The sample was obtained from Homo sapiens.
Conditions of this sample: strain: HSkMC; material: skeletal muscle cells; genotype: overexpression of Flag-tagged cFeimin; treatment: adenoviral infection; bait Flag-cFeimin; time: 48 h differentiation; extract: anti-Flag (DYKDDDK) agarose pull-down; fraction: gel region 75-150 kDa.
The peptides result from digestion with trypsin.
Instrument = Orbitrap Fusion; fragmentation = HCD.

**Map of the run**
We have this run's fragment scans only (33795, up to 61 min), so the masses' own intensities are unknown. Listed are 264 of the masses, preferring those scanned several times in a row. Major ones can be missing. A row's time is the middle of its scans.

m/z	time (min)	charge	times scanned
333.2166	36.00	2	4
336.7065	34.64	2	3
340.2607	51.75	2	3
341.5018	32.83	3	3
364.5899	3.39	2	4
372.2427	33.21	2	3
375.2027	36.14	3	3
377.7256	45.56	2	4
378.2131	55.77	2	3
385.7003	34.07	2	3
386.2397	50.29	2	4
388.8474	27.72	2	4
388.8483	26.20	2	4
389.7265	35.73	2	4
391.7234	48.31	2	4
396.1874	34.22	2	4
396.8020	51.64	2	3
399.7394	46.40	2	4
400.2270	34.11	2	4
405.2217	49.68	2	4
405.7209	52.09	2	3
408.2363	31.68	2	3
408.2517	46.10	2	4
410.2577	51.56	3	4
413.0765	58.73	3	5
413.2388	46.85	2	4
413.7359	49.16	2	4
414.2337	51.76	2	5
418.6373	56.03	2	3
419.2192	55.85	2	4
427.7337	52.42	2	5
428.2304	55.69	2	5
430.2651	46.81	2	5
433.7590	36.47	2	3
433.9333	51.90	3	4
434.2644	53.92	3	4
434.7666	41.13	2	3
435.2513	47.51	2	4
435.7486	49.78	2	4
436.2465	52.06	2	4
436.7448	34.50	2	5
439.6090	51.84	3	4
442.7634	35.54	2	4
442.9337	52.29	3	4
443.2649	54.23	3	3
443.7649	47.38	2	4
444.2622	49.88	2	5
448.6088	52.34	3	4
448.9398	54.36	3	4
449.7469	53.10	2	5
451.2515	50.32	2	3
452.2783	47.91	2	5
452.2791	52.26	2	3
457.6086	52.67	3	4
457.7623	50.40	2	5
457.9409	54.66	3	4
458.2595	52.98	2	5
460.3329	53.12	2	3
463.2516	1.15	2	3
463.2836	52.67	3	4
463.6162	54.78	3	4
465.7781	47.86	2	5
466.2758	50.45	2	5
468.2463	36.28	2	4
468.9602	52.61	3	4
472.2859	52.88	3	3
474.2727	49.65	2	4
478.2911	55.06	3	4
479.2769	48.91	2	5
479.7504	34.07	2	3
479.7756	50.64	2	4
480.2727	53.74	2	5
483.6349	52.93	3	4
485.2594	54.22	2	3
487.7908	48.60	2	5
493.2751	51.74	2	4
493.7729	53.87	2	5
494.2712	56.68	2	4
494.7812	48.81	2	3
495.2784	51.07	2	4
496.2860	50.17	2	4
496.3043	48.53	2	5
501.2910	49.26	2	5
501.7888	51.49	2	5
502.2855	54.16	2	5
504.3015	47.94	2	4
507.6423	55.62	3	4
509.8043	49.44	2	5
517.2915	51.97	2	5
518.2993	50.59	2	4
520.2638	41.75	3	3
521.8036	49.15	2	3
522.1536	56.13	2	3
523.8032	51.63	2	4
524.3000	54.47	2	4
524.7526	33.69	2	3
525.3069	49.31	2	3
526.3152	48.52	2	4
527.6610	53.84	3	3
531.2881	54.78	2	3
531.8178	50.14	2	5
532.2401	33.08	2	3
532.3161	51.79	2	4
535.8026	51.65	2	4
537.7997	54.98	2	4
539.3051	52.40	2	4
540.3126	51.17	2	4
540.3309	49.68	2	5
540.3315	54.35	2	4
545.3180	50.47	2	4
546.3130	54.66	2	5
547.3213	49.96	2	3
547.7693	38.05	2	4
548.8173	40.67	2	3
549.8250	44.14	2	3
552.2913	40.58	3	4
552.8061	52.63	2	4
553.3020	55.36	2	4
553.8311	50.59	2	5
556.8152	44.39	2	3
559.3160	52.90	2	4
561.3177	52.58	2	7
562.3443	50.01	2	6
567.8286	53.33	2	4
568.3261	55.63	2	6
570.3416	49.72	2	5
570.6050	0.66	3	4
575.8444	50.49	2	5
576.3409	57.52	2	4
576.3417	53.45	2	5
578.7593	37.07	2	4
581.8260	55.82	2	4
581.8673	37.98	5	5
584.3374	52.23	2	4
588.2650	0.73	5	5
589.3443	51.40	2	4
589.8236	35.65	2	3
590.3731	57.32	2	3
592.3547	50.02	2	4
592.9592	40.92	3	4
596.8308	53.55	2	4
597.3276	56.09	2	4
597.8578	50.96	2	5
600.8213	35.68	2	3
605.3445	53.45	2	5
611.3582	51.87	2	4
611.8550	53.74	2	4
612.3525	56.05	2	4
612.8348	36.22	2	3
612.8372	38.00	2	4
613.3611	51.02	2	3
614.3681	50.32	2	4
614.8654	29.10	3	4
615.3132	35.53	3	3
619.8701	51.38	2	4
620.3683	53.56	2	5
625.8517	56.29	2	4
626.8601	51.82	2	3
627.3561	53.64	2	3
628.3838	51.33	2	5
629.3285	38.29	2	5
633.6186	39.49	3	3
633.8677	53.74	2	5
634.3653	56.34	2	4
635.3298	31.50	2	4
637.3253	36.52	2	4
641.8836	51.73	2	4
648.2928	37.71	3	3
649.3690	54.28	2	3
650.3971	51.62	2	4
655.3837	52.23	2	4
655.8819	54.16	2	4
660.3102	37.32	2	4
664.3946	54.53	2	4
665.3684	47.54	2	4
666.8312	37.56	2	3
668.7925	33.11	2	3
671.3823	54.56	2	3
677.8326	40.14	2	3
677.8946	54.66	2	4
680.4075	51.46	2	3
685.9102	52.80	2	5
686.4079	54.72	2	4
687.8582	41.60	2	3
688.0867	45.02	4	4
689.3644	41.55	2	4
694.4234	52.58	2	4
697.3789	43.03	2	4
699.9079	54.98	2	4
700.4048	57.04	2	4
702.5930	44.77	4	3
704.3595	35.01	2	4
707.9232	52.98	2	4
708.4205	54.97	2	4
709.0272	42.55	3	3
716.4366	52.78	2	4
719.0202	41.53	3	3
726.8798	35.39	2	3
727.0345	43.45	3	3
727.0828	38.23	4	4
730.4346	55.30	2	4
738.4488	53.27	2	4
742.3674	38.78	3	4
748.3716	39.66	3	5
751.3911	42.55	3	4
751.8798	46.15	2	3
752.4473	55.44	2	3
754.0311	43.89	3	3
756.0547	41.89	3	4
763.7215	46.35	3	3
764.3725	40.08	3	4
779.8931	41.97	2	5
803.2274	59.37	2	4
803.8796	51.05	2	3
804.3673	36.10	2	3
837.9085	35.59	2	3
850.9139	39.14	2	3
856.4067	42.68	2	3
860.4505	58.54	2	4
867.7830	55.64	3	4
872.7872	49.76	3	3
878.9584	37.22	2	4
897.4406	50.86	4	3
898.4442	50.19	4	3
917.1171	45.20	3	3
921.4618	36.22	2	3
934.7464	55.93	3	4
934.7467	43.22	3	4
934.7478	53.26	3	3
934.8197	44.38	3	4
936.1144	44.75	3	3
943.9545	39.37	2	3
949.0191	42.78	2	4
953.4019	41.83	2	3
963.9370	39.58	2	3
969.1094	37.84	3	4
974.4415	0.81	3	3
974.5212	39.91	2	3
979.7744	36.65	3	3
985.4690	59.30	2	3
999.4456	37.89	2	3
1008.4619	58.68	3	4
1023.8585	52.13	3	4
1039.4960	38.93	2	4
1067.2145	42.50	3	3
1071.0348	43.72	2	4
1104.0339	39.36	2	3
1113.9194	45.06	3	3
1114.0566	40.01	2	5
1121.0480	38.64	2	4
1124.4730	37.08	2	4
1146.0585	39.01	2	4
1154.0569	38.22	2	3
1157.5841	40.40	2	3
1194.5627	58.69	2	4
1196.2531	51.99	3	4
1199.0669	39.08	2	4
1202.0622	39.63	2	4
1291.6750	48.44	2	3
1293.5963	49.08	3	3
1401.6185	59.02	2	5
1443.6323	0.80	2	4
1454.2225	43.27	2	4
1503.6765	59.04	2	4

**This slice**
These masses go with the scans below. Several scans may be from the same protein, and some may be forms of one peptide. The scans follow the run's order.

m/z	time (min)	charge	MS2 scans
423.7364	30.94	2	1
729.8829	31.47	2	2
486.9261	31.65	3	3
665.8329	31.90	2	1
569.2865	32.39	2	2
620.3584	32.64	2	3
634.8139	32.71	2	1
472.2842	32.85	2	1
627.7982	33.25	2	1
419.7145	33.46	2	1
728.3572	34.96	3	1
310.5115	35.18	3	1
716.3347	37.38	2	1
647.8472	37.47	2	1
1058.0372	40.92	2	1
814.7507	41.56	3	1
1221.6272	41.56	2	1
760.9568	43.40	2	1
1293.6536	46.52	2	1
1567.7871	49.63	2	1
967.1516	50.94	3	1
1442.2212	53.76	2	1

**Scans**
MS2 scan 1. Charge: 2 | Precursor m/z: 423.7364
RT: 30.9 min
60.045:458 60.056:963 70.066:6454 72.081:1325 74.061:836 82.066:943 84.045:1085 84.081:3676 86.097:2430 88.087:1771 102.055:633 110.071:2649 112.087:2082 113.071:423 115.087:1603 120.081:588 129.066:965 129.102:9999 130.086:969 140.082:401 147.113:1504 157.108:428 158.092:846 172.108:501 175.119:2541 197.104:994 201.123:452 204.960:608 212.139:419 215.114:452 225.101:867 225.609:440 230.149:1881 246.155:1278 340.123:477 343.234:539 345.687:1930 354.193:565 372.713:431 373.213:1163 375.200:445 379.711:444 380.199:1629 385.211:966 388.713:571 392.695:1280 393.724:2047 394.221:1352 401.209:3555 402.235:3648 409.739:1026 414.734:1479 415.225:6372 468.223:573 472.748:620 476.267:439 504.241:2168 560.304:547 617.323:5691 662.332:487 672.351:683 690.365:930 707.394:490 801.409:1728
Peak assignments: 175.12 y1 | 246.16 y2 | 375.20 y3 | 504.24 y4 | 617.32 y5 | 373.21 y6++ | 230.15 b2 | 343.23 b3 | 672.35 b6 | 157.11 y1-H2O | 158.09 y1-NH3 | 212.14 b2-H2O | 74.06 a1 | 414.73 prec-H2O++ | 415.23 prec-NH3++ | 84.05 imm E-H2O | 84.08 imm K-NH3 | 86.10 imm L/I | 102.06 imm E | 112.09 imm R-NH3
Candidate peptides:
  TKIEEAR, probability 0.99
Protein: DNA-directed RNA polymerase III subunit RPC2 (POLR3B, Q9NW08)

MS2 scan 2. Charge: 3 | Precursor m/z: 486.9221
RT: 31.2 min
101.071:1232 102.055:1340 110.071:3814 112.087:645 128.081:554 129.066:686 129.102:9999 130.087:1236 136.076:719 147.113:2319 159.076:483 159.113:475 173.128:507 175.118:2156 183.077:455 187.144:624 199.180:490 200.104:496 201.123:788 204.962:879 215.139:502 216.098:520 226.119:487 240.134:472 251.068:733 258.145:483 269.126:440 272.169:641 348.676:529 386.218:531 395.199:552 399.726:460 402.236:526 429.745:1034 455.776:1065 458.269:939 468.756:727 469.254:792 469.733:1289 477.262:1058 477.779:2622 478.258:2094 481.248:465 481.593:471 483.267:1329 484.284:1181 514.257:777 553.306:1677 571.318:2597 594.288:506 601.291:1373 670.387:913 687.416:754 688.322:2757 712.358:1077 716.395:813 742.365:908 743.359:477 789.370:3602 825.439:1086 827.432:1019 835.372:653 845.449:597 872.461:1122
Peak assignments: 147.11 y1 | 514.26 y4 | 601.29 y5 | 688.32 y6 | 789.37 y7 | 484.28 b6 | 571.32 b7 | 670.39 b8 | 386.22 b9++ | 129.10 y1-H2O | 130.09 y1-NH3 | 258.15 y2-H2O | 395.20 y3-H2O | 240.13 b3-NH3 | 553.31 b7-H2O | 481.25 prec-NH3+++ | 216.10 GAS internal | 102.06 imm E | 110.07 imm H
Candidate peptides:
  KGAVGASVTSSTHEK, probability 0.99
Protein: DNA-directed RNA polymerase III subunit RPC2 (POLR3B, Q9NW08)

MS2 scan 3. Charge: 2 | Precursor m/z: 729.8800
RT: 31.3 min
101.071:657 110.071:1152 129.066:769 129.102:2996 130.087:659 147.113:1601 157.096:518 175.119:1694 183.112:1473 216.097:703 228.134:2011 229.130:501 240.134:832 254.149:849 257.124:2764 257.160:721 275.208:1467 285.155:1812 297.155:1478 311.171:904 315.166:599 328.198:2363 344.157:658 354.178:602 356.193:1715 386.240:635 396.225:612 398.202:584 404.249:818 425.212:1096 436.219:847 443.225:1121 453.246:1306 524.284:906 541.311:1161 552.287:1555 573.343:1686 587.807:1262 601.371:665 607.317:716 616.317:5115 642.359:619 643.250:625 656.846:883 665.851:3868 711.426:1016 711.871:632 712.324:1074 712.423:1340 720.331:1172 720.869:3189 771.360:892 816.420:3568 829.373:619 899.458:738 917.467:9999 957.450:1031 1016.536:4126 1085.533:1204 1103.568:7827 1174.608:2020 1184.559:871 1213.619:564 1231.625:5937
Peak assignments: 147.11 y1 | 275.21 y2 | 404.25 y3 | 541.31 y4 | 642.36 y5 | 816.42 y7 | 917.47 y8 | 1016.54 y9 | 1103.57 y10 | 552.29 y10++ | 1174.61 y11 | 587.81 y11++ | 1231.63 y12 | 616.32 y12++ | 665.85 y13++ | 129.07 b2 | 228.13 b3 | 285.16 b4 | 356.19 b5 | 443.23 b6 | 1184.56 b13 | 129.10 y1-H2O | 130.09 y1-NH3 | 386.24 y3-H2O | 899.46 y8-H2O | 1213.62 y12-H2O | 607.32 y12-H2O++ | 656.85 y13-H2O++ | 425.21 b6-H2O | 524.28 b7-H2O | 101.07 a2 | 257.16 a4 | 328.20 a5 | 720.87 prec-H2O++ | 157.10 VG internal | 216.10 GAS internal | 315.17 VGAS internal | 110.07 imm H
Candidate peptides:
  GAVGASVTSSTHEKK, probability 0.99
Protein: DNA-directed RNA polymerase III subunit RPC2 (POLR3B, Q9NW08)

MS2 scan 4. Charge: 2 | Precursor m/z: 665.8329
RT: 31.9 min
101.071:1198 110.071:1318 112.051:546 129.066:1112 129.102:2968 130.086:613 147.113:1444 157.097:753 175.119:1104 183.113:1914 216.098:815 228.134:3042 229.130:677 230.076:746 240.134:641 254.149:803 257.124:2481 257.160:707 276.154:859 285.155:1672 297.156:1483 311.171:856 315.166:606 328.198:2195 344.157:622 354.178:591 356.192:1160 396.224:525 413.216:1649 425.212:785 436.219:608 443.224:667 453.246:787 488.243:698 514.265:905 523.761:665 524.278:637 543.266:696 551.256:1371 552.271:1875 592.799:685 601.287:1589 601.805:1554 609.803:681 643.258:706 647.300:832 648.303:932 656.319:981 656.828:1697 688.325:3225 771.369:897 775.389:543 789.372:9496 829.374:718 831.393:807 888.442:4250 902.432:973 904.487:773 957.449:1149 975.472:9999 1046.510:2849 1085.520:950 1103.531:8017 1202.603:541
Compared with scan 2, this peptide measures about 128.09 Da lighter. Recurring here: that scan's y1, y4, y5, y6 and y7. Moved by the same mass: that scan's b6 to 356.19 (b5 here), b7 to 443.22 (b6 here).
Peak assignments: 147.11 y1 | 276.15 y2 | 413.22 y3 | 514.27 y4 | 601.29 y5 | 688.33 y6 | 789.37 y7 | 888.44 y8 | 975.47 y9 | 488.24 y9++ | 1046.51 y10 | 523.76 y10++ | 1103.53 y11 | 552.27 y11++ | 1202.60 y12 | 601.81 y12++ | 129.07 b2 | 228.13 b3 | 285.16 b4 | 356.19 b5 | 443.22 b6 | 129.10 y1-H2O | 130.09 y1-NH3 | 771.37 y7-H2O | 1085.52 y11-H2O | 543.27 y11-H2O++ | 592.80 y12-H2O++ | 425.21 b6-H2O | 524.28 b7-H2O | 101.07 a2 | 257.16 a4 | 328.20 a5 | 656.83 prec-H2O++ | 157.10 VG internal | 216.10 GAS internal | 315.17 VGAS internal | 110.07 imm H
Candidate peptides:
  GAVGASVTSSTHEK, probability 0.99
Protein: DNA-directed RNA polymerase III subunit RPC2 (POLR3B, Q9NW08)

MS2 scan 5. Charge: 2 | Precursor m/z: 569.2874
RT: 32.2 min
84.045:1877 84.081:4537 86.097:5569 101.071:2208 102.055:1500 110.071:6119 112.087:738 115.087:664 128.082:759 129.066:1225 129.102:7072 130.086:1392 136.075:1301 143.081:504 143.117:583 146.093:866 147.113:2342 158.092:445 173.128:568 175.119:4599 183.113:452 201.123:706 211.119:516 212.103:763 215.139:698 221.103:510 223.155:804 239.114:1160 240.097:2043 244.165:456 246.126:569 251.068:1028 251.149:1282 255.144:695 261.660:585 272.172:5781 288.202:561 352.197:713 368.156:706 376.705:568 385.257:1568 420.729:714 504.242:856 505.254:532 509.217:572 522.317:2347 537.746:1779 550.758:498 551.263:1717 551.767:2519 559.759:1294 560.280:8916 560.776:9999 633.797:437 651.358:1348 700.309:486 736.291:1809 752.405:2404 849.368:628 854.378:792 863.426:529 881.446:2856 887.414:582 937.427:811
Peak assignments: 175.12 y1 | 272.17 y2 | 385.26 y3 | 522.32 y4 | 261.66 y4++ | 651.36 y5 | 752.41 y6 | 376.71 y6++ | 881.45 y7 | 505.25 y8++ | 158.09 y1-NH3 | 255.14 y2-NH3 | 863.43 y7-H2O | 239.11 b2-H2O | 240.10 b2-NH3 | 368.16 b3-H2O | 736.29 b6-NH3 | 849.37 b7-NH3 | 101.07 a1 | 560.28 prec-H2O++ | 560.78 prec-NH3++ | 223.16 HI-CO internal | 251.15 HI internal | 84.05 imm E-H2O | 86.10 imm L/I | 102.06 imm E | 110.07 imm H | 112.09 imm R-NH3
Candidate peptides:
  QQETEHIPR, probability 0.99
Protein: Protein CIP2A (CIP2A, Q8TCG1)

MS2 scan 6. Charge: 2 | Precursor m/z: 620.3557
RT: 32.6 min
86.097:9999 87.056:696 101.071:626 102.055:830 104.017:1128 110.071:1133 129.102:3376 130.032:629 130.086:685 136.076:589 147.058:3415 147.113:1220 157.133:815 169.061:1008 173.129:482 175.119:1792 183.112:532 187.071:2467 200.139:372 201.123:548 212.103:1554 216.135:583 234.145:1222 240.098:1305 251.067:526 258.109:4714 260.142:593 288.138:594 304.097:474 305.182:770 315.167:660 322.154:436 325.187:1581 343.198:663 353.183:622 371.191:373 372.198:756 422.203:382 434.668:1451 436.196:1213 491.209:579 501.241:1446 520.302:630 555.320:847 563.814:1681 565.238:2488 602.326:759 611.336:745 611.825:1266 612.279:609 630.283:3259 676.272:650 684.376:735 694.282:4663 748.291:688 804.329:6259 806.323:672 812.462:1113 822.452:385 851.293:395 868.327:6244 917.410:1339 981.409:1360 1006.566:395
Peak assignments: 147.11 y1 | 234.15 y2 | 305.18 y3 | 555.32 y5 | 684.38 y6 | 812.46 y7 | 520.30 y9++ | 563.81 y10++ | 201.12 b2 | 315.17 b3 | 343.20 b6++ | 822.45 b7 | 1006.57 b9 | 129.10 y1-H2O | 130.09 y1-NH3 | 216.14 y2-H2O | 183.11 b2-H2O | 173.13 a2 | 86.10 imm L/I | 87.06 imm N | 102.06 imm E | 110.07 imm H
Candidate peptides:
  ISNLKEHLASK, probability 0.99
Protein: Ankycorbin (RAI14, Q9P0K7)

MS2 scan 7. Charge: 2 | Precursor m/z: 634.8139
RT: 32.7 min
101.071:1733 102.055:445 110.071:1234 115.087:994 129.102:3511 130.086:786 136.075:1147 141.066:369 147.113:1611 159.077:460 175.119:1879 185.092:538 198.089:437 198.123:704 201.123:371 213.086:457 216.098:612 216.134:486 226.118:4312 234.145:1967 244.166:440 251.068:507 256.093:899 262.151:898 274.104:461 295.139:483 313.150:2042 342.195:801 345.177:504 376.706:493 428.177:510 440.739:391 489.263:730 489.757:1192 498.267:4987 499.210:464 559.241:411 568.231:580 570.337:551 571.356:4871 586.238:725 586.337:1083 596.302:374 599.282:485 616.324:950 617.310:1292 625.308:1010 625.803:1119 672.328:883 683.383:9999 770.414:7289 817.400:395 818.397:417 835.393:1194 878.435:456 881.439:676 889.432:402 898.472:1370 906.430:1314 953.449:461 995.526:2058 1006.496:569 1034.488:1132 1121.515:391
Peak assignments: 175.12 y1 | 262.15 y2 | 683.38 y6 | 342.20 y6++ | 770.41 y7 | 898.47 y8 | 995.53 y9 | 498.27 y9++ | 159.08 b2 | 274.10 b3 | 499.21 b5 | 376.71 y7-H2O++ | 881.44 y8-NH3 | 440.74 y8-H2O++ | 489.26 y9-H2O++ | 489.76 y9-NH3++ | 141.07 b2-H2O | 256.09 b3-H2O | 568.23 b6-H2O | 625.80 prec-H2O++ | 185.09 SP internal | 198.09 QS-H2O internal | 198.12 PQ-CO internal | 213.09 DP internal | 216.10 QS internal | 226.12 PQ internal | 295.14 PQS-H2O internal | 313.15 PQS internal | 428.18 SDPQ internal | 101.07 imm Q
Candidate peptides:
  ASDPQSPPQVSR, probability 0.99
Protein: Serine/threonine-protein kinase TAO1 (TAOK1, Q7L7X3)

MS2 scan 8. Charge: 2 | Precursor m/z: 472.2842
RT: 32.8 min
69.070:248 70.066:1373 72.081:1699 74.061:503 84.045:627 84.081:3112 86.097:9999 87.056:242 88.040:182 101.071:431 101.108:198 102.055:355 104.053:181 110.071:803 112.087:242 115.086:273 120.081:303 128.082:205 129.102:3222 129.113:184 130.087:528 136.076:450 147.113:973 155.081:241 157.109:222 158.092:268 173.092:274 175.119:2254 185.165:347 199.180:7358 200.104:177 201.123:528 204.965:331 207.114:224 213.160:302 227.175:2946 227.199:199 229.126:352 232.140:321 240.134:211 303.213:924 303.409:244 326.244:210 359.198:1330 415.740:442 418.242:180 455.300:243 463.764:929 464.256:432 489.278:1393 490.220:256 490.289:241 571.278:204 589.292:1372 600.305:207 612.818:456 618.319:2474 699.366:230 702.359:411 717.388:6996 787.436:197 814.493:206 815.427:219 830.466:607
Peak assignments: 147.11 y1 | 303.21 y2 | 418.24 y3 | 489.28 y4 | 618.32 y5 | 717.39 y6 | 359.20 y6++ | 830.47 y7 | 415.74 y7++ | 227.18 b2 | 326.24 b3 | 129.10 y1-H2O | 130.09 y1-NH3 | 600.31 y5-H2O | 199.18 a2 | 463.76 prec-NH3++ | 185.17 IV-CO internal | 213.16 IV internal | 72.08 imm V | 84.05 imm E-H2O | 84.08 imm K-NH3 | 86.10 imm L/I | 88.04 imm D | 101.11 imm K | 102.06 imm E | 112.09 imm R-NH3 | 129.11 imm R
Candidate peptides:
  IIVEADRK, probability 0.99
Protein: DNA-directed RNA polymerase III subunit RPC2 (POLR3B, Q9NW08)

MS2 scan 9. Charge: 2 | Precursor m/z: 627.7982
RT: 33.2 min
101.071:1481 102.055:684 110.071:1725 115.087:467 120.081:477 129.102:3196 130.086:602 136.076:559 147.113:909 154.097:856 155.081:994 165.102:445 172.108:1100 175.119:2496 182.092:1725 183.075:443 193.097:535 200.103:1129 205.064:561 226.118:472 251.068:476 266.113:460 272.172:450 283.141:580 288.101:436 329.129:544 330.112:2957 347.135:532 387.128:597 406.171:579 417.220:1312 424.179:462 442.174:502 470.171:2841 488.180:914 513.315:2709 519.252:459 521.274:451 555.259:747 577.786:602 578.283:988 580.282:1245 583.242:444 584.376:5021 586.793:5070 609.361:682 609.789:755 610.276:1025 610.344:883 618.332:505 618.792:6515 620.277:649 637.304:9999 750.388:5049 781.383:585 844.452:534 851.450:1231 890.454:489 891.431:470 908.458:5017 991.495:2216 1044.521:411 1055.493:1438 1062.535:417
Peak assignments: 175.12 y1 | 417.22 y3 | 580.28 y4 | 637.30 y5 | 750.39 y6 | 908.46 y8 | 1055.49 y9 | 200.10 b2 | 347.14 b3 | 620.28 y5-NH3 | 890.45 y8-H2O | 891.43 y8-NH3 | 991.50 y9-CH4SO | 1062.54 y10-CH4SO | 555.26 y10-NH3++ | 182.09 b2-H2O | 183.08 b2-NH3 | 283.14 b3-CH4SO | 329.13 b3-H2O | 330.11 b3-NH3 | 488.18 b5-NH3 | 101.07 a1 | 172.11 a2 | 618.79 prec-H2O++ | 205.06 M(+15.99)G internal | 406.17 YNQ internal | 136.08 imm Y
Candidate peptides:
  QAM(+15.99)GTIGYNQR, probability 0.99
Protein: DNA-directed RNA polymerase III subunit RPC2 (POLR3B, Q9NW08)

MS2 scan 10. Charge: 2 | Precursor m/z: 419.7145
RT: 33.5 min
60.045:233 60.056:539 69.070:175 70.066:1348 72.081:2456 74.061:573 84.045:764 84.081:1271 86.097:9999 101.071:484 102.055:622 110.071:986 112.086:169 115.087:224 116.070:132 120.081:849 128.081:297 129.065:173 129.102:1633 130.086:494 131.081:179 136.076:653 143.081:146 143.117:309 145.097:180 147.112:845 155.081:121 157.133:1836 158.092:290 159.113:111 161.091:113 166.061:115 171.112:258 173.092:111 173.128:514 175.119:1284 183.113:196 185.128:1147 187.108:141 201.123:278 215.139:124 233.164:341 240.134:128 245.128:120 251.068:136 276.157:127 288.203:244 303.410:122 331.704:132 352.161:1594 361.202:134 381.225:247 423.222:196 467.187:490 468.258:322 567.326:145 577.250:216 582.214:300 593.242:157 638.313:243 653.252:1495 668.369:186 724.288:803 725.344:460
Peak assignments: 147.11 y1 | 276.16 y2 | 423.22 y3 | 638.31 y5 | 725.34 y6 | 201.12 b2 | 129.10 y1-H2O | 130.09 y1-NH3 | 183.11 b2-H2O | 173.13 a2 | 60.05 imm S | 84.05 imm E-H2O | 84.08 imm K-NH3 | 86.10 imm L/I | 101.07 imm Q | 102.06 imm E | 120.08 imm F
Candidate peptides:
  ISSQFEK, probability 0.90
Protein: DNA-directed RNA polymerase III subunit RPC2 (POLR3B, Q9NW08)

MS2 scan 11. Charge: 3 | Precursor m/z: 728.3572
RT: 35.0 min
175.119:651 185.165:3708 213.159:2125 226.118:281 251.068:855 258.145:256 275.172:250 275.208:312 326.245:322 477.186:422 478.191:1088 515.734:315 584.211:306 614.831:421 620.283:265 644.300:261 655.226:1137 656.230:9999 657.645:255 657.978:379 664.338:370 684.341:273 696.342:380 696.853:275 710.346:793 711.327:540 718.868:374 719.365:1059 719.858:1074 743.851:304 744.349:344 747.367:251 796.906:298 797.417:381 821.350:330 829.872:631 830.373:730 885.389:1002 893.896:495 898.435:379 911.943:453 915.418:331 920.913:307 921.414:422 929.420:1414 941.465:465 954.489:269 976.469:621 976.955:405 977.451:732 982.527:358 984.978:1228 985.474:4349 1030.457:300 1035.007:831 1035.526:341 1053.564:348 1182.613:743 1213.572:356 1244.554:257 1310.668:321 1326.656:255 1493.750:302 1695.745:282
Peak assignments: 644.30 y5 | 915.42 y7 | 1030.46 y8 | 515.73 y8++ | 1244.55 y10 | 743.85 y12++ | 829.87 y14++ | 893.90 y15++ | 929.42 y16++ | 657.65 y17+++ | 213.16 b2 | 326.25 b3 | 821.35 y14-NH3++ | 885.39 y15-NH3++ | 920.91 y16-NH3++ | 976.96 y17-H2O++ | 977.45 y17-NH3++ | 185.17 a2 | 657.98 y17+++ iso1 | 744.35 y12++ iso1 | 830.37 y14++ iso1 | 921.41 y16-NH3++ iso1
Candidate peptides:
  VILAQGDNKVDDRDYYGNK, probability 0.90
Protein: DNA-directed RNA polymerase III subunit RPC2 (POLR3B, Q9NW08)

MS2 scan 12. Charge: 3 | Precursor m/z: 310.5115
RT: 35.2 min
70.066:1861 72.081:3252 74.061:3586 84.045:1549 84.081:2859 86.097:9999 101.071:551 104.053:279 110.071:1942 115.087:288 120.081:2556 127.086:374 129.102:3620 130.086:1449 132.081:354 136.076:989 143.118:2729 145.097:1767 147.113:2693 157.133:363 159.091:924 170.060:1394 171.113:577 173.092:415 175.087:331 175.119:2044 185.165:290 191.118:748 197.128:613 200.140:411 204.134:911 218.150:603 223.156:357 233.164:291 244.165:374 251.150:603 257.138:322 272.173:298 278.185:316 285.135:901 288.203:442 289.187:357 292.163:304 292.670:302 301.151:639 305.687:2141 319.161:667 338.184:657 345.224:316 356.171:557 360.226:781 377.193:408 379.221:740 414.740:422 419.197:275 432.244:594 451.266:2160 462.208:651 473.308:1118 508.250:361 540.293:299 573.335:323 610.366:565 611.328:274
Peak assignments: 147.11 y1 | 74.06 y1++ | 218.15 y2 | 289.19 y3 | 145.10 y3++ | 360.23 y4 | 473.31 y5 | 610.37 y6 | 305.69 y6++ | 379.22 y7++ | 414.74 y8++ | 173.09 b2 | 129.10 y1-H2O | 130.09 y1-NH3 | 200.14 y2-H2O | 292.16 a3 | 223.16 HL-CO internal | 251.15 HL internal | 257.14 FH-CO internal | 285.14 FH internal | 356.17 AFH internal | 84.08 imm K-NH3 | 86.10 imm L/I | 110.07 imm H | 120.08 imm F
Candidate peptides:
  TAFHLAAAK, probability 0.99
Protein: Ankycorbin (RAI14, Q9P0K7)

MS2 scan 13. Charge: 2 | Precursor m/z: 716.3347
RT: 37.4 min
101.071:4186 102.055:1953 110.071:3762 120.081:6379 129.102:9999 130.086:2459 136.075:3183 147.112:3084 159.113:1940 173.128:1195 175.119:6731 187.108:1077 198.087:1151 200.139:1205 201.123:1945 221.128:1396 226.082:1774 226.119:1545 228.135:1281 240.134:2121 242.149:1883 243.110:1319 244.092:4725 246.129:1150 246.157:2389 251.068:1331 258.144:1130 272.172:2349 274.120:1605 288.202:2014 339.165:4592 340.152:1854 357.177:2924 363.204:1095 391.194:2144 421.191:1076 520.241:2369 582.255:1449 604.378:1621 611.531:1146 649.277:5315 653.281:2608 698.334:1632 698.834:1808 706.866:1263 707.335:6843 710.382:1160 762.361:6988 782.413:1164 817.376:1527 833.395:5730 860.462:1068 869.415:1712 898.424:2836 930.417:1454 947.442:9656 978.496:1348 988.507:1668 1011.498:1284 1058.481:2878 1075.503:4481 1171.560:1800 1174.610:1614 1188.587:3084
Peak assignments: 175.12 y1 | 391.19 y3 | 520.24 y4 | 649.28 y5 | 762.36 y6 | 833.40 y7 | 947.44 y8 | 1075.50 y9 | 1188.59 y10 | 244.09 b2 | 357.18 b3 | 930.42 y8-NH3 | 1058.48 y9-NH3 | 1171.56 y10-NH3 | 226.08 b2-H2O | 339.17 b3-H2O | 340.15 b3-NH3 | 582.26 b5-NH3 | 653.28 b6-NH3 | 101.07 a1 | 707.34 prec-H2O++ | 242.15 LQ internal | 243.11 QN internal | 102.06 imm E
Candidate peptides:
  QDLQNALEESER, probability 0.99
Protein: Ankycorbin (RAI14, Q9P0K7)

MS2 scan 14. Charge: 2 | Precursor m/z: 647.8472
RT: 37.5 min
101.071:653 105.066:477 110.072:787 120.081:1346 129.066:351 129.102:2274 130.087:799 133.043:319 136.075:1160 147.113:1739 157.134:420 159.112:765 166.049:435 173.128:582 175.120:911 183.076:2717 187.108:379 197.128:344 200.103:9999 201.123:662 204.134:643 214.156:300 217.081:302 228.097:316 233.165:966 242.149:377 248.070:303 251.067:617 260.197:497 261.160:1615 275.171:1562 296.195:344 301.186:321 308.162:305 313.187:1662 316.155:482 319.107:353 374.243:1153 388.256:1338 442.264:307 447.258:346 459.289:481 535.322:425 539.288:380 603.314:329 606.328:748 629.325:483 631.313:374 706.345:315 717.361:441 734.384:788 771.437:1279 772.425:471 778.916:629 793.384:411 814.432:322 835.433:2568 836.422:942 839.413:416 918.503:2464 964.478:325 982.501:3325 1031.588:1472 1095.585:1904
Peak assignments: 147.11 y1 | 260.20 y2 | 459.29 y4 | 606.33 y5 | 734.38 y6 | 835.43 y7 | 982.50 y8 | 1095.59 y9 | 200.10 b2 | 313.19 b3 | 129.10 y1-H2O | 130.09 y1-NH3 | 442.26 y4-NH3 | 717.36 y6-NH3 | 771.44 y7-CH4SO | 918.50 y8-CH4SO | 1031.59 y9-CH4SO | 539.29 y9-H2O++ | 183.08 b2-NH3 | 214.16 QI-CO internal | 233.17 IF-CO internal | 242.15 QI internal | 261.16 IF internal | 101.07 imm Q | 120.08 imm F
Candidate peptides:
  AQIFTQM(+15.99)QALK, probability 0.99
Protein: DNA-directed RNA polymerase III subunit RPC2 (POLR3B, Q9NW08)

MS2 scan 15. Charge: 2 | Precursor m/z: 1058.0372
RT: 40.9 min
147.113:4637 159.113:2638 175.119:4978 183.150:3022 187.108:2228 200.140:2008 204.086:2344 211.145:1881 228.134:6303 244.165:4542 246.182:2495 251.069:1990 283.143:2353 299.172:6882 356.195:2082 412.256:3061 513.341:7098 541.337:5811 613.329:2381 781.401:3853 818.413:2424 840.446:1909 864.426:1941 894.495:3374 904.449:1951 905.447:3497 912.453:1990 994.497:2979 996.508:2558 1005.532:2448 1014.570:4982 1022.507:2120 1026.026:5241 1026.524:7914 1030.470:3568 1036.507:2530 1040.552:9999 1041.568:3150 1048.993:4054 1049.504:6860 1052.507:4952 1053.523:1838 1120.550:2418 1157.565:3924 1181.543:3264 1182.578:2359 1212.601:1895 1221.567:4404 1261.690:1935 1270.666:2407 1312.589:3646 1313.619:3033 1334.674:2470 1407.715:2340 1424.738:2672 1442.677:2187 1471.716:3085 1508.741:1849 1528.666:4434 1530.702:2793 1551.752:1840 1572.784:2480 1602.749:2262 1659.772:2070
Peak assignments: 147.11 y1 | 246.18 y2 | 513.34 y5 | 904.45 y8 | 1221.57 y11 | 1334.67 y12 | 1471.72 y13 | 1572.78 y14 | 228.13 b2 | 299.17 b3 | 412.26 b4 | 781.40 b7 | 894.50 b8 | 840.45 y8-CH4SO | 1157.57 y11-CH4SO | 1407.72 y13-CH4SO | 200.14 a2 | 1026.03 prec-CH4SO++ | 1049.50 prec-NH3++ | 1026.52 prec-CH4SO++ iso1
Candidate peptides:
  NLALMTHITTDM(+15.99)EDGPIVK, probability 0.90
Protein: DNA-directed RNA polymerase III subunit RPC2 (POLR3B, Q9NW08)

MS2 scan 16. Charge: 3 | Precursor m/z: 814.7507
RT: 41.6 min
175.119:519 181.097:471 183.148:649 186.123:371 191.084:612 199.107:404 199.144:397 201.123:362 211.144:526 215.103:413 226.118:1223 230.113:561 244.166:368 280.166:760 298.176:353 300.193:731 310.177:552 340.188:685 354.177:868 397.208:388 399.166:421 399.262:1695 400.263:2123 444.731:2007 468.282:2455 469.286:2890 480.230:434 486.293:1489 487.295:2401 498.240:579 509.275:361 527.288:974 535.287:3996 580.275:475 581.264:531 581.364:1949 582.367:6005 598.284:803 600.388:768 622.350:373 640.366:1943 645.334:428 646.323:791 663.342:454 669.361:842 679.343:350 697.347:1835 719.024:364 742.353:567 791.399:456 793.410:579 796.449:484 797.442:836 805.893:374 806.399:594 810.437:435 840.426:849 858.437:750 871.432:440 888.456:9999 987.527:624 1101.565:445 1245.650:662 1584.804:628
Peak assignments: 310.18 y2 | 535.29 y4 | 663.34 y5 | 791.40 y6 | 888.46 y7 | 444.73 y7++ | 987.53 y8 | 1101.57 y9 | 1584.80 y14 | 858.44 b8 | 646.32 y5-NH3 | 871.43 y7-NH3 | 399.17 b4-H2O | 498.24 b5-H2O | 840.43 b8-H2O | 191.08 a2 | 280.17 PTV-H2O internal | 298.18 PTV internal | 340.19 PLE internal | 354.18 PQQ internal | 397.21 PLEG internal | 598.28 PLEGSN internal | 640.37 PTVTQI internal | 742.35 PQQPQY internal
Candidate peptides:
  SMPTVTQIPLEGSNVPQQPQYK, probability 0.90
Protein: DNA-directed RNA polymerase III subunit RPC2 (POLR3B, Q9NW08)

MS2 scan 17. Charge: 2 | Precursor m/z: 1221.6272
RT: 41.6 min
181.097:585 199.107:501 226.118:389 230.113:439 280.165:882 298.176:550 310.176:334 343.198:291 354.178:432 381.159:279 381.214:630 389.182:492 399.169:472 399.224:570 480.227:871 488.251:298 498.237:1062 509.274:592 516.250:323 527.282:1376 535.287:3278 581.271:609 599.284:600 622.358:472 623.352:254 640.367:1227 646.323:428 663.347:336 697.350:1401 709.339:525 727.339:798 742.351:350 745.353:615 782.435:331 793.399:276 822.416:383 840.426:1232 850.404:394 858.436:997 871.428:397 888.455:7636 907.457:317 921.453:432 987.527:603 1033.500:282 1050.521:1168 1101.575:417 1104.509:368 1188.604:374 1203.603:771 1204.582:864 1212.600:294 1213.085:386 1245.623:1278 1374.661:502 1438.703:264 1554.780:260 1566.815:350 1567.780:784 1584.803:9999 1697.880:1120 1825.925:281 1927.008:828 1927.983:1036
The same neutral mass as scan 16, at another charge and at about the same time. Shared peaks include that scan's b8, y2, y4, y5, y7, y8, y9 and y14.
Peak assignments: 310.18 y2 | 535.29 y4 | 663.35 y5 | 888.46 y7 | 987.53 y8 | 1101.58 y9 | 1188.60 y10 | 1245.62 y11 | 1374.66 y12 | 1584.80 y14 | 1697.88 y15 | 1825.93 y16 | 1927.01 y17 | 516.25 b5 | 745.35 b7 | 858.44 b8 | 1554.78 b15 | 646.32 y5-NH3 | 871.43 y7-NH3 | 1567.78 y14-NH3 | 399.17 b4-H2O | 498.24 b5-H2O | 599.28 b6-H2O | 727.34 b7-H2O | 840.43 b8-H2O | 1438.70 b14-NH3 | 488.25 a5 | 1212.60 prec-H2O++ | 181.10 PT-H2O internal | 199.11 PT internal | 226.12 PQ internal | 230.11 TQ internal | 280.17 PTV-H2O internal | 298.18 PTV internal | 343.20 TQI internal | 354.18 PQQ internal | 389.18 PQY internal | 399.22 PTVT internal | 527.28 PTVTQ internal | 640.37 PTVTQI internal | 742.35 PQQPQY internal
Candidate peptides:
  SMPTVTQIPLEGSNVPQQPQYK, probability 0.99
Protein: DNA-directed RNA polymerase III subunit RPC2 (POLR3B, Q9NW08)

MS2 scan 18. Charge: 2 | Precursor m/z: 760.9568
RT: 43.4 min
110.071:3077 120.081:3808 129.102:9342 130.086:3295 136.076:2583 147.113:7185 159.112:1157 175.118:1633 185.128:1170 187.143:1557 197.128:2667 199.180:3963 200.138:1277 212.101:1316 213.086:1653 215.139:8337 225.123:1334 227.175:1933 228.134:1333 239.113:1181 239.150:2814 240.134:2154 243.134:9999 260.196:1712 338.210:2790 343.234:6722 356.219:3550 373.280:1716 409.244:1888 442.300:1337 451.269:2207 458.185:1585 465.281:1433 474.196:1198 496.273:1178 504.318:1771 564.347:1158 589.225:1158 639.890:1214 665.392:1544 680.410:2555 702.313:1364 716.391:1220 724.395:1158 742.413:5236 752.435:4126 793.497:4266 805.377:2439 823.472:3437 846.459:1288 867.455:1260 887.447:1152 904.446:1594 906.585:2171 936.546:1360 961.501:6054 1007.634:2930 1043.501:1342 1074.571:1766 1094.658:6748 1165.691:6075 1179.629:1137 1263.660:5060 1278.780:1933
Peak assignments: 147.11 y1 | 343.23 y3 | 442.30 y4 | 680.41 y6 | 793.50 y7 | 906.59 y8 | 1007.63 y9 | 504.32 y9++ | 1094.66 y10 | 1165.69 y11 | 1278.78 y12 | 639.89 y12++ | 243.13 b2 | 356.22 b3 | 129.10 y1-H2O | 130.09 y1-NH3 | 225.12 b2-H2O | 338.21 b3-H2O | 409.24 b4-H2O | 496.27 b5-H2O | 215.14 a2 | 752.44 prec-NH3++ | 185.13 LA internal | 197.13 VP internal | 199.18 LL-CO internal | 227.18 LL internal | 239.11 TH internal | 451.27 LTHV internal | 465.28 ILTH internal | 110.07 imm H
Candidate peptides:
  ELLASTILTHVPVK, probability 0.99
Protein: DNA-directed RNA polymerase III subunit RPC2 (POLR3B, Q9NW08)

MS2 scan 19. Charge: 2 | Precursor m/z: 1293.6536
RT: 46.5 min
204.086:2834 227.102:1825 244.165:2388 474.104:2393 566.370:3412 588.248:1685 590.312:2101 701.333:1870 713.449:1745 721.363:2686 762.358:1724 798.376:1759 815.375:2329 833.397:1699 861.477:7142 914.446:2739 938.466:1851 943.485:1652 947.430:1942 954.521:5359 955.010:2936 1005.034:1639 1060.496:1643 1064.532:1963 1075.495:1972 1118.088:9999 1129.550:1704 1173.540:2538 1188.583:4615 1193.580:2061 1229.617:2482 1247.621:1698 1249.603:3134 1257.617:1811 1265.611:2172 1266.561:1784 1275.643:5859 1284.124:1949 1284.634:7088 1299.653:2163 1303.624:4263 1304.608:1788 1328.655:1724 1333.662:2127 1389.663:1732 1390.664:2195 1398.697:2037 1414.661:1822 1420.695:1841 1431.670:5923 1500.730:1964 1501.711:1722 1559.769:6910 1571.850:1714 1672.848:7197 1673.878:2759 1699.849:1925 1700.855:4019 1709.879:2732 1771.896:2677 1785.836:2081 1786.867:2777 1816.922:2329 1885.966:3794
Against scan 13, the neutral mass is about 1154.64 Da heavier. The peaks in common include scan 13's y6, y7, y8, y9 and y10.
Peak assignments: 762.36 y6 | 833.40 y7 | 947.43 y8 | 1075.50 y9 | 1188.58 y10 | 1303.62 y11 | 1431.67 y12 | 1559.77 y13 | 1672.85 y14 | 1771.90 y15 | 1885.97 y16 | 943.49 y16++ | 1064.53 y18++ | 1193.58 y20++ | 588.25 b5 | 701.33 b6 | 815.38 b7 | 914.45 b8 | 1398.70 b12 | 1414.66 y12-NH3 | 1284.63 prec-H2O++
Candidate peptides:
  VTEEEINVLKQDLQNALEESER, probability 0.99
Protein: Ankycorbin (RAI14, Q9P0K7)

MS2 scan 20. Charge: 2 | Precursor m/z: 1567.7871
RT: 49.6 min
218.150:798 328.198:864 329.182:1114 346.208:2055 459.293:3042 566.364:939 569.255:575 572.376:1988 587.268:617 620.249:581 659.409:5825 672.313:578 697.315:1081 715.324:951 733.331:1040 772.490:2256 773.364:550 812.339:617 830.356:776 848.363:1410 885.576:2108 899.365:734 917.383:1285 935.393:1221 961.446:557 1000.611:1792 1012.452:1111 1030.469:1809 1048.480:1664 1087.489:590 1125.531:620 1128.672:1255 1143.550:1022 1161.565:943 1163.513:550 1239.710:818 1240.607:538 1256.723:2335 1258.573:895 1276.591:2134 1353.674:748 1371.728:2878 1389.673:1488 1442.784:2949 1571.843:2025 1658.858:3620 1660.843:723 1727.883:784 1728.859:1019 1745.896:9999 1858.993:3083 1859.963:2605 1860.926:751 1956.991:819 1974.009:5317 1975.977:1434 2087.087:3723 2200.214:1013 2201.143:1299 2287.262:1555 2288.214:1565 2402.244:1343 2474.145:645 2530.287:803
Peak assignments: 218.15 y2 | 346.21 y3 | 459.29 y4 | 572.38 y5 | 659.41 y6 | 772.49 y7 | 885.58 y8 | 1000.61 y9 | 1128.67 y10 | 1256.72 y11 | 1442.78 y13 | 1658.86 y15 | 1745.90 y16 | 1974.01 y18 | 2087.09 y19 | 2402.24 y22 | 2530.29 y24 | 733.33 b8 | 848.36 b9 | 935.39 b10 | 1048.48 b11 | 1161.57 b12 | 1276.59 b13 | 1389.67 b14 | 328.20 y3-H2O | 329.18 y3-NH3 | 1727.88 y16-H2O | 1728.86 y16-NH3 | 1956.99 y18-NH3 | 587.27 b6-H2O | 715.32 b8-H2O | 830.36 b9-H2O | 917.38 b10-H2O | 1030.47 b11-H2O | 1143.55 b12-H2O | 1258.57 b13-H2O
Candidate peptides:
  LSDSTTGADSLLDISSEADQQDLLSLLQAK, probability 0.99
Protein: Ankycorbin (RAI14, Q9P0K7)

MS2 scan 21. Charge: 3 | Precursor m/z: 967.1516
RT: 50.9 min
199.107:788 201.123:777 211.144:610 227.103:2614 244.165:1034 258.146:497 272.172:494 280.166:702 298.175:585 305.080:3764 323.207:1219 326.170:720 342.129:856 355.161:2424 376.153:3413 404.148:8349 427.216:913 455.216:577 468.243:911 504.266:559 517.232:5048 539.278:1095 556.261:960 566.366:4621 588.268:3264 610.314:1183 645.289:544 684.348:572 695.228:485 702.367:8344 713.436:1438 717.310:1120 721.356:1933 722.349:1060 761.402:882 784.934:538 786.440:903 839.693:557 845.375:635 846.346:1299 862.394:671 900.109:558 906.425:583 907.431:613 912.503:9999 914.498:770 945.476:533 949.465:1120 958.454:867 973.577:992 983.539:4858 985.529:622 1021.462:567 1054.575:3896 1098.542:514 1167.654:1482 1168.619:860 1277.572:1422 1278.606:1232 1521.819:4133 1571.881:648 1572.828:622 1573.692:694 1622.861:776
Peak assignments: 504.27 y4 | 702.37 y6 | 912.50 y8 | 983.54 y9 | 1054.58 y10 | 1167.65 y11 | 1521.82 y14 | 1622.86 y15 | 305.08 b2 | 404.15 b3 | 517.23 b4 | 588.27 b5 | 717.31 b6 | 846.35 b7 | 1277.57 b11 | 258.15 y2-H2O | 376.15 a3 | 199.11 TP internal | 201.12 TV internal | 211.14 PI internal | 227.10 PE internal | 280.17 PTV-H2O internal | 298.18 PTV internal | 355.16 PEQ internal | 427.22 PTVE internal | 468.24 PEQL internal | 539.28 PEQLA internal | 556.26 PTVEE internal | 610.31 PEQLAA internal
Candidate peptides:
  (+42.01)-M(+15.99)DVLAEEFGNLTPEQLAAPIPTVEEK, probability 0.99
Protein: DNA-directed RNA polymerase III subunit RPC2 (POLR3B, Q9NW08)

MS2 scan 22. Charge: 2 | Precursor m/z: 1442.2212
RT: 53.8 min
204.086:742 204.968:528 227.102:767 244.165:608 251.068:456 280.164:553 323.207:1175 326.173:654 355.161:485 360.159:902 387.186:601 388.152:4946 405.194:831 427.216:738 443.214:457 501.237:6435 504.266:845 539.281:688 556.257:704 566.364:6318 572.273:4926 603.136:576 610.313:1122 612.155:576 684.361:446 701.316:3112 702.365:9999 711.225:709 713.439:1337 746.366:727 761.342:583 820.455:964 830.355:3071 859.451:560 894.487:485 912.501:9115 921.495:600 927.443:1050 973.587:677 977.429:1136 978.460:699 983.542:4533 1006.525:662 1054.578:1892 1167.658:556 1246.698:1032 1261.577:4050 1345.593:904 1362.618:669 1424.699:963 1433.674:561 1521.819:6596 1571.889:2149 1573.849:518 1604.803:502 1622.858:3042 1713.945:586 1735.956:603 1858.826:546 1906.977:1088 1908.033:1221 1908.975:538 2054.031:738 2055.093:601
Against scan 21, this peptide measures about 16.01 Da lighter. The peaks in common include scan 21's y4, y6, y8, y9, y10, y11, y14 and y15. Shifted by that mass: scan 21's b3 to 388.15, b4 to 501.24, b5 to 572.27, b6 to 701.32, b7 to 830.36.
Peak assignments: 405.19 y3 | 504.27 y4 | 702.37 y6 | 912.50 y8 | 983.54 y9 | 1054.58 y10 | 1167.66 y11 | 1521.82 y14 | 1622.86 y15 | 1735.96 y16 | 388.15 b3 | 501.24 b4 | 572.27 b5 | 701.32 b6 | 830.36 b7 | 977.43 b8 | 1261.58 b11 | 1362.62 b12 | 387.19 y3-H2O | 684.36 y6-H2O | 894.49 y8-H2O | 1345.59 b12-NH3 | 360.16 a3 | 227.10 PE internal | 355.16 PEQ internal | 427.22 PTVE internal | 443.21 LAEE internal | 539.28 PEQLA internal | 556.26 PTVEE internal | 610.31 PEQLAA internal
Candidate peptides:
  (+42.01)-MDVLAEEFGNLTPEQLAAPIPTVEEK, probability 0.99
Protein: DNA-directed RNA polymerase III subunit RPC2 (POLR3B, Q9NW08)

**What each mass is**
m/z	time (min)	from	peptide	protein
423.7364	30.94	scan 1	TKIEEAR	POLR3B
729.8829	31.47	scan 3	GAVGASVTSSTHEKK	POLR3B
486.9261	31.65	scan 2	KGAVGASVTSSTHEK	POLR3B
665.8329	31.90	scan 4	GAVGASVTSSTHEK	POLR3B
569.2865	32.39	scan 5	QQETEHIPR	CIP2A
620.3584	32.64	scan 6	ISNLKEHLASK	RAI14
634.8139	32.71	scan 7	ASDPQSPPQVSR	TAOK1
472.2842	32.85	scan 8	IIVEADRK	POLR3B
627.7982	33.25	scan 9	QAM(+15.99)GTIGYNQR	POLR3B
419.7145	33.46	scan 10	ISSQFEK	POLR3B
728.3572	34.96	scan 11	VILAQGDNKVDDRDYYGNK	POLR3B
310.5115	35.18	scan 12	TAFHLAAAK	RAI14
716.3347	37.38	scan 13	QDLQNALEESER	RAI14
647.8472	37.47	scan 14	AQIFTQM(+15.99)QALK	POLR3B
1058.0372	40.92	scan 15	NLALMTHITTDM(+15.99)EDGPIVK	POLR3B
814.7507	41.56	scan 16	SMPTVTQIPLEGSNVPQQPQYK	POLR3B
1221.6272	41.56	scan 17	SMPTVTQIPLEGSNVPQQPQYK	POLR3B
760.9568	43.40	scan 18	ELLASTILTHVPVK	POLR3B
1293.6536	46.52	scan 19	VTEEEINVLKQDLQNALEESER	RAI14
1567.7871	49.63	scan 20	LSDSTTGADSLLDISSEADQQDLLSLLQAK	RAI14
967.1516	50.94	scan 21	(+42.01)-M(+15.99)DVLAEEFGNLTPEQLAAPIPTVEEK	POLR3B
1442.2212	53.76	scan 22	(+42.01)-MDVLAEEFGNLTPEQLAAPIPTVEEK	POLR3B

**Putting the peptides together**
- Scans 1, 2, 3, 4, 8, 9, 10, 11, 14, 15, 16, 17, 18, 21 and 22: 13 peptides of DNA-directed RNA polymerase III subunit RPC2 (POLR3B, Q9NW08). These scans cover residues 1-26, 189-211, 275-285, 304-324, 342-360, 455-461, 495-513, 692-702 and 831-852 of its 1133 residues.
- Scans 6, 12, 13, 19 and 20: 5 peptides of Ankycorbin (RAI14, Q9P0K7). These scans cover residues 55-63, 326-355, 527-548 and 751-761 of its 980 residues.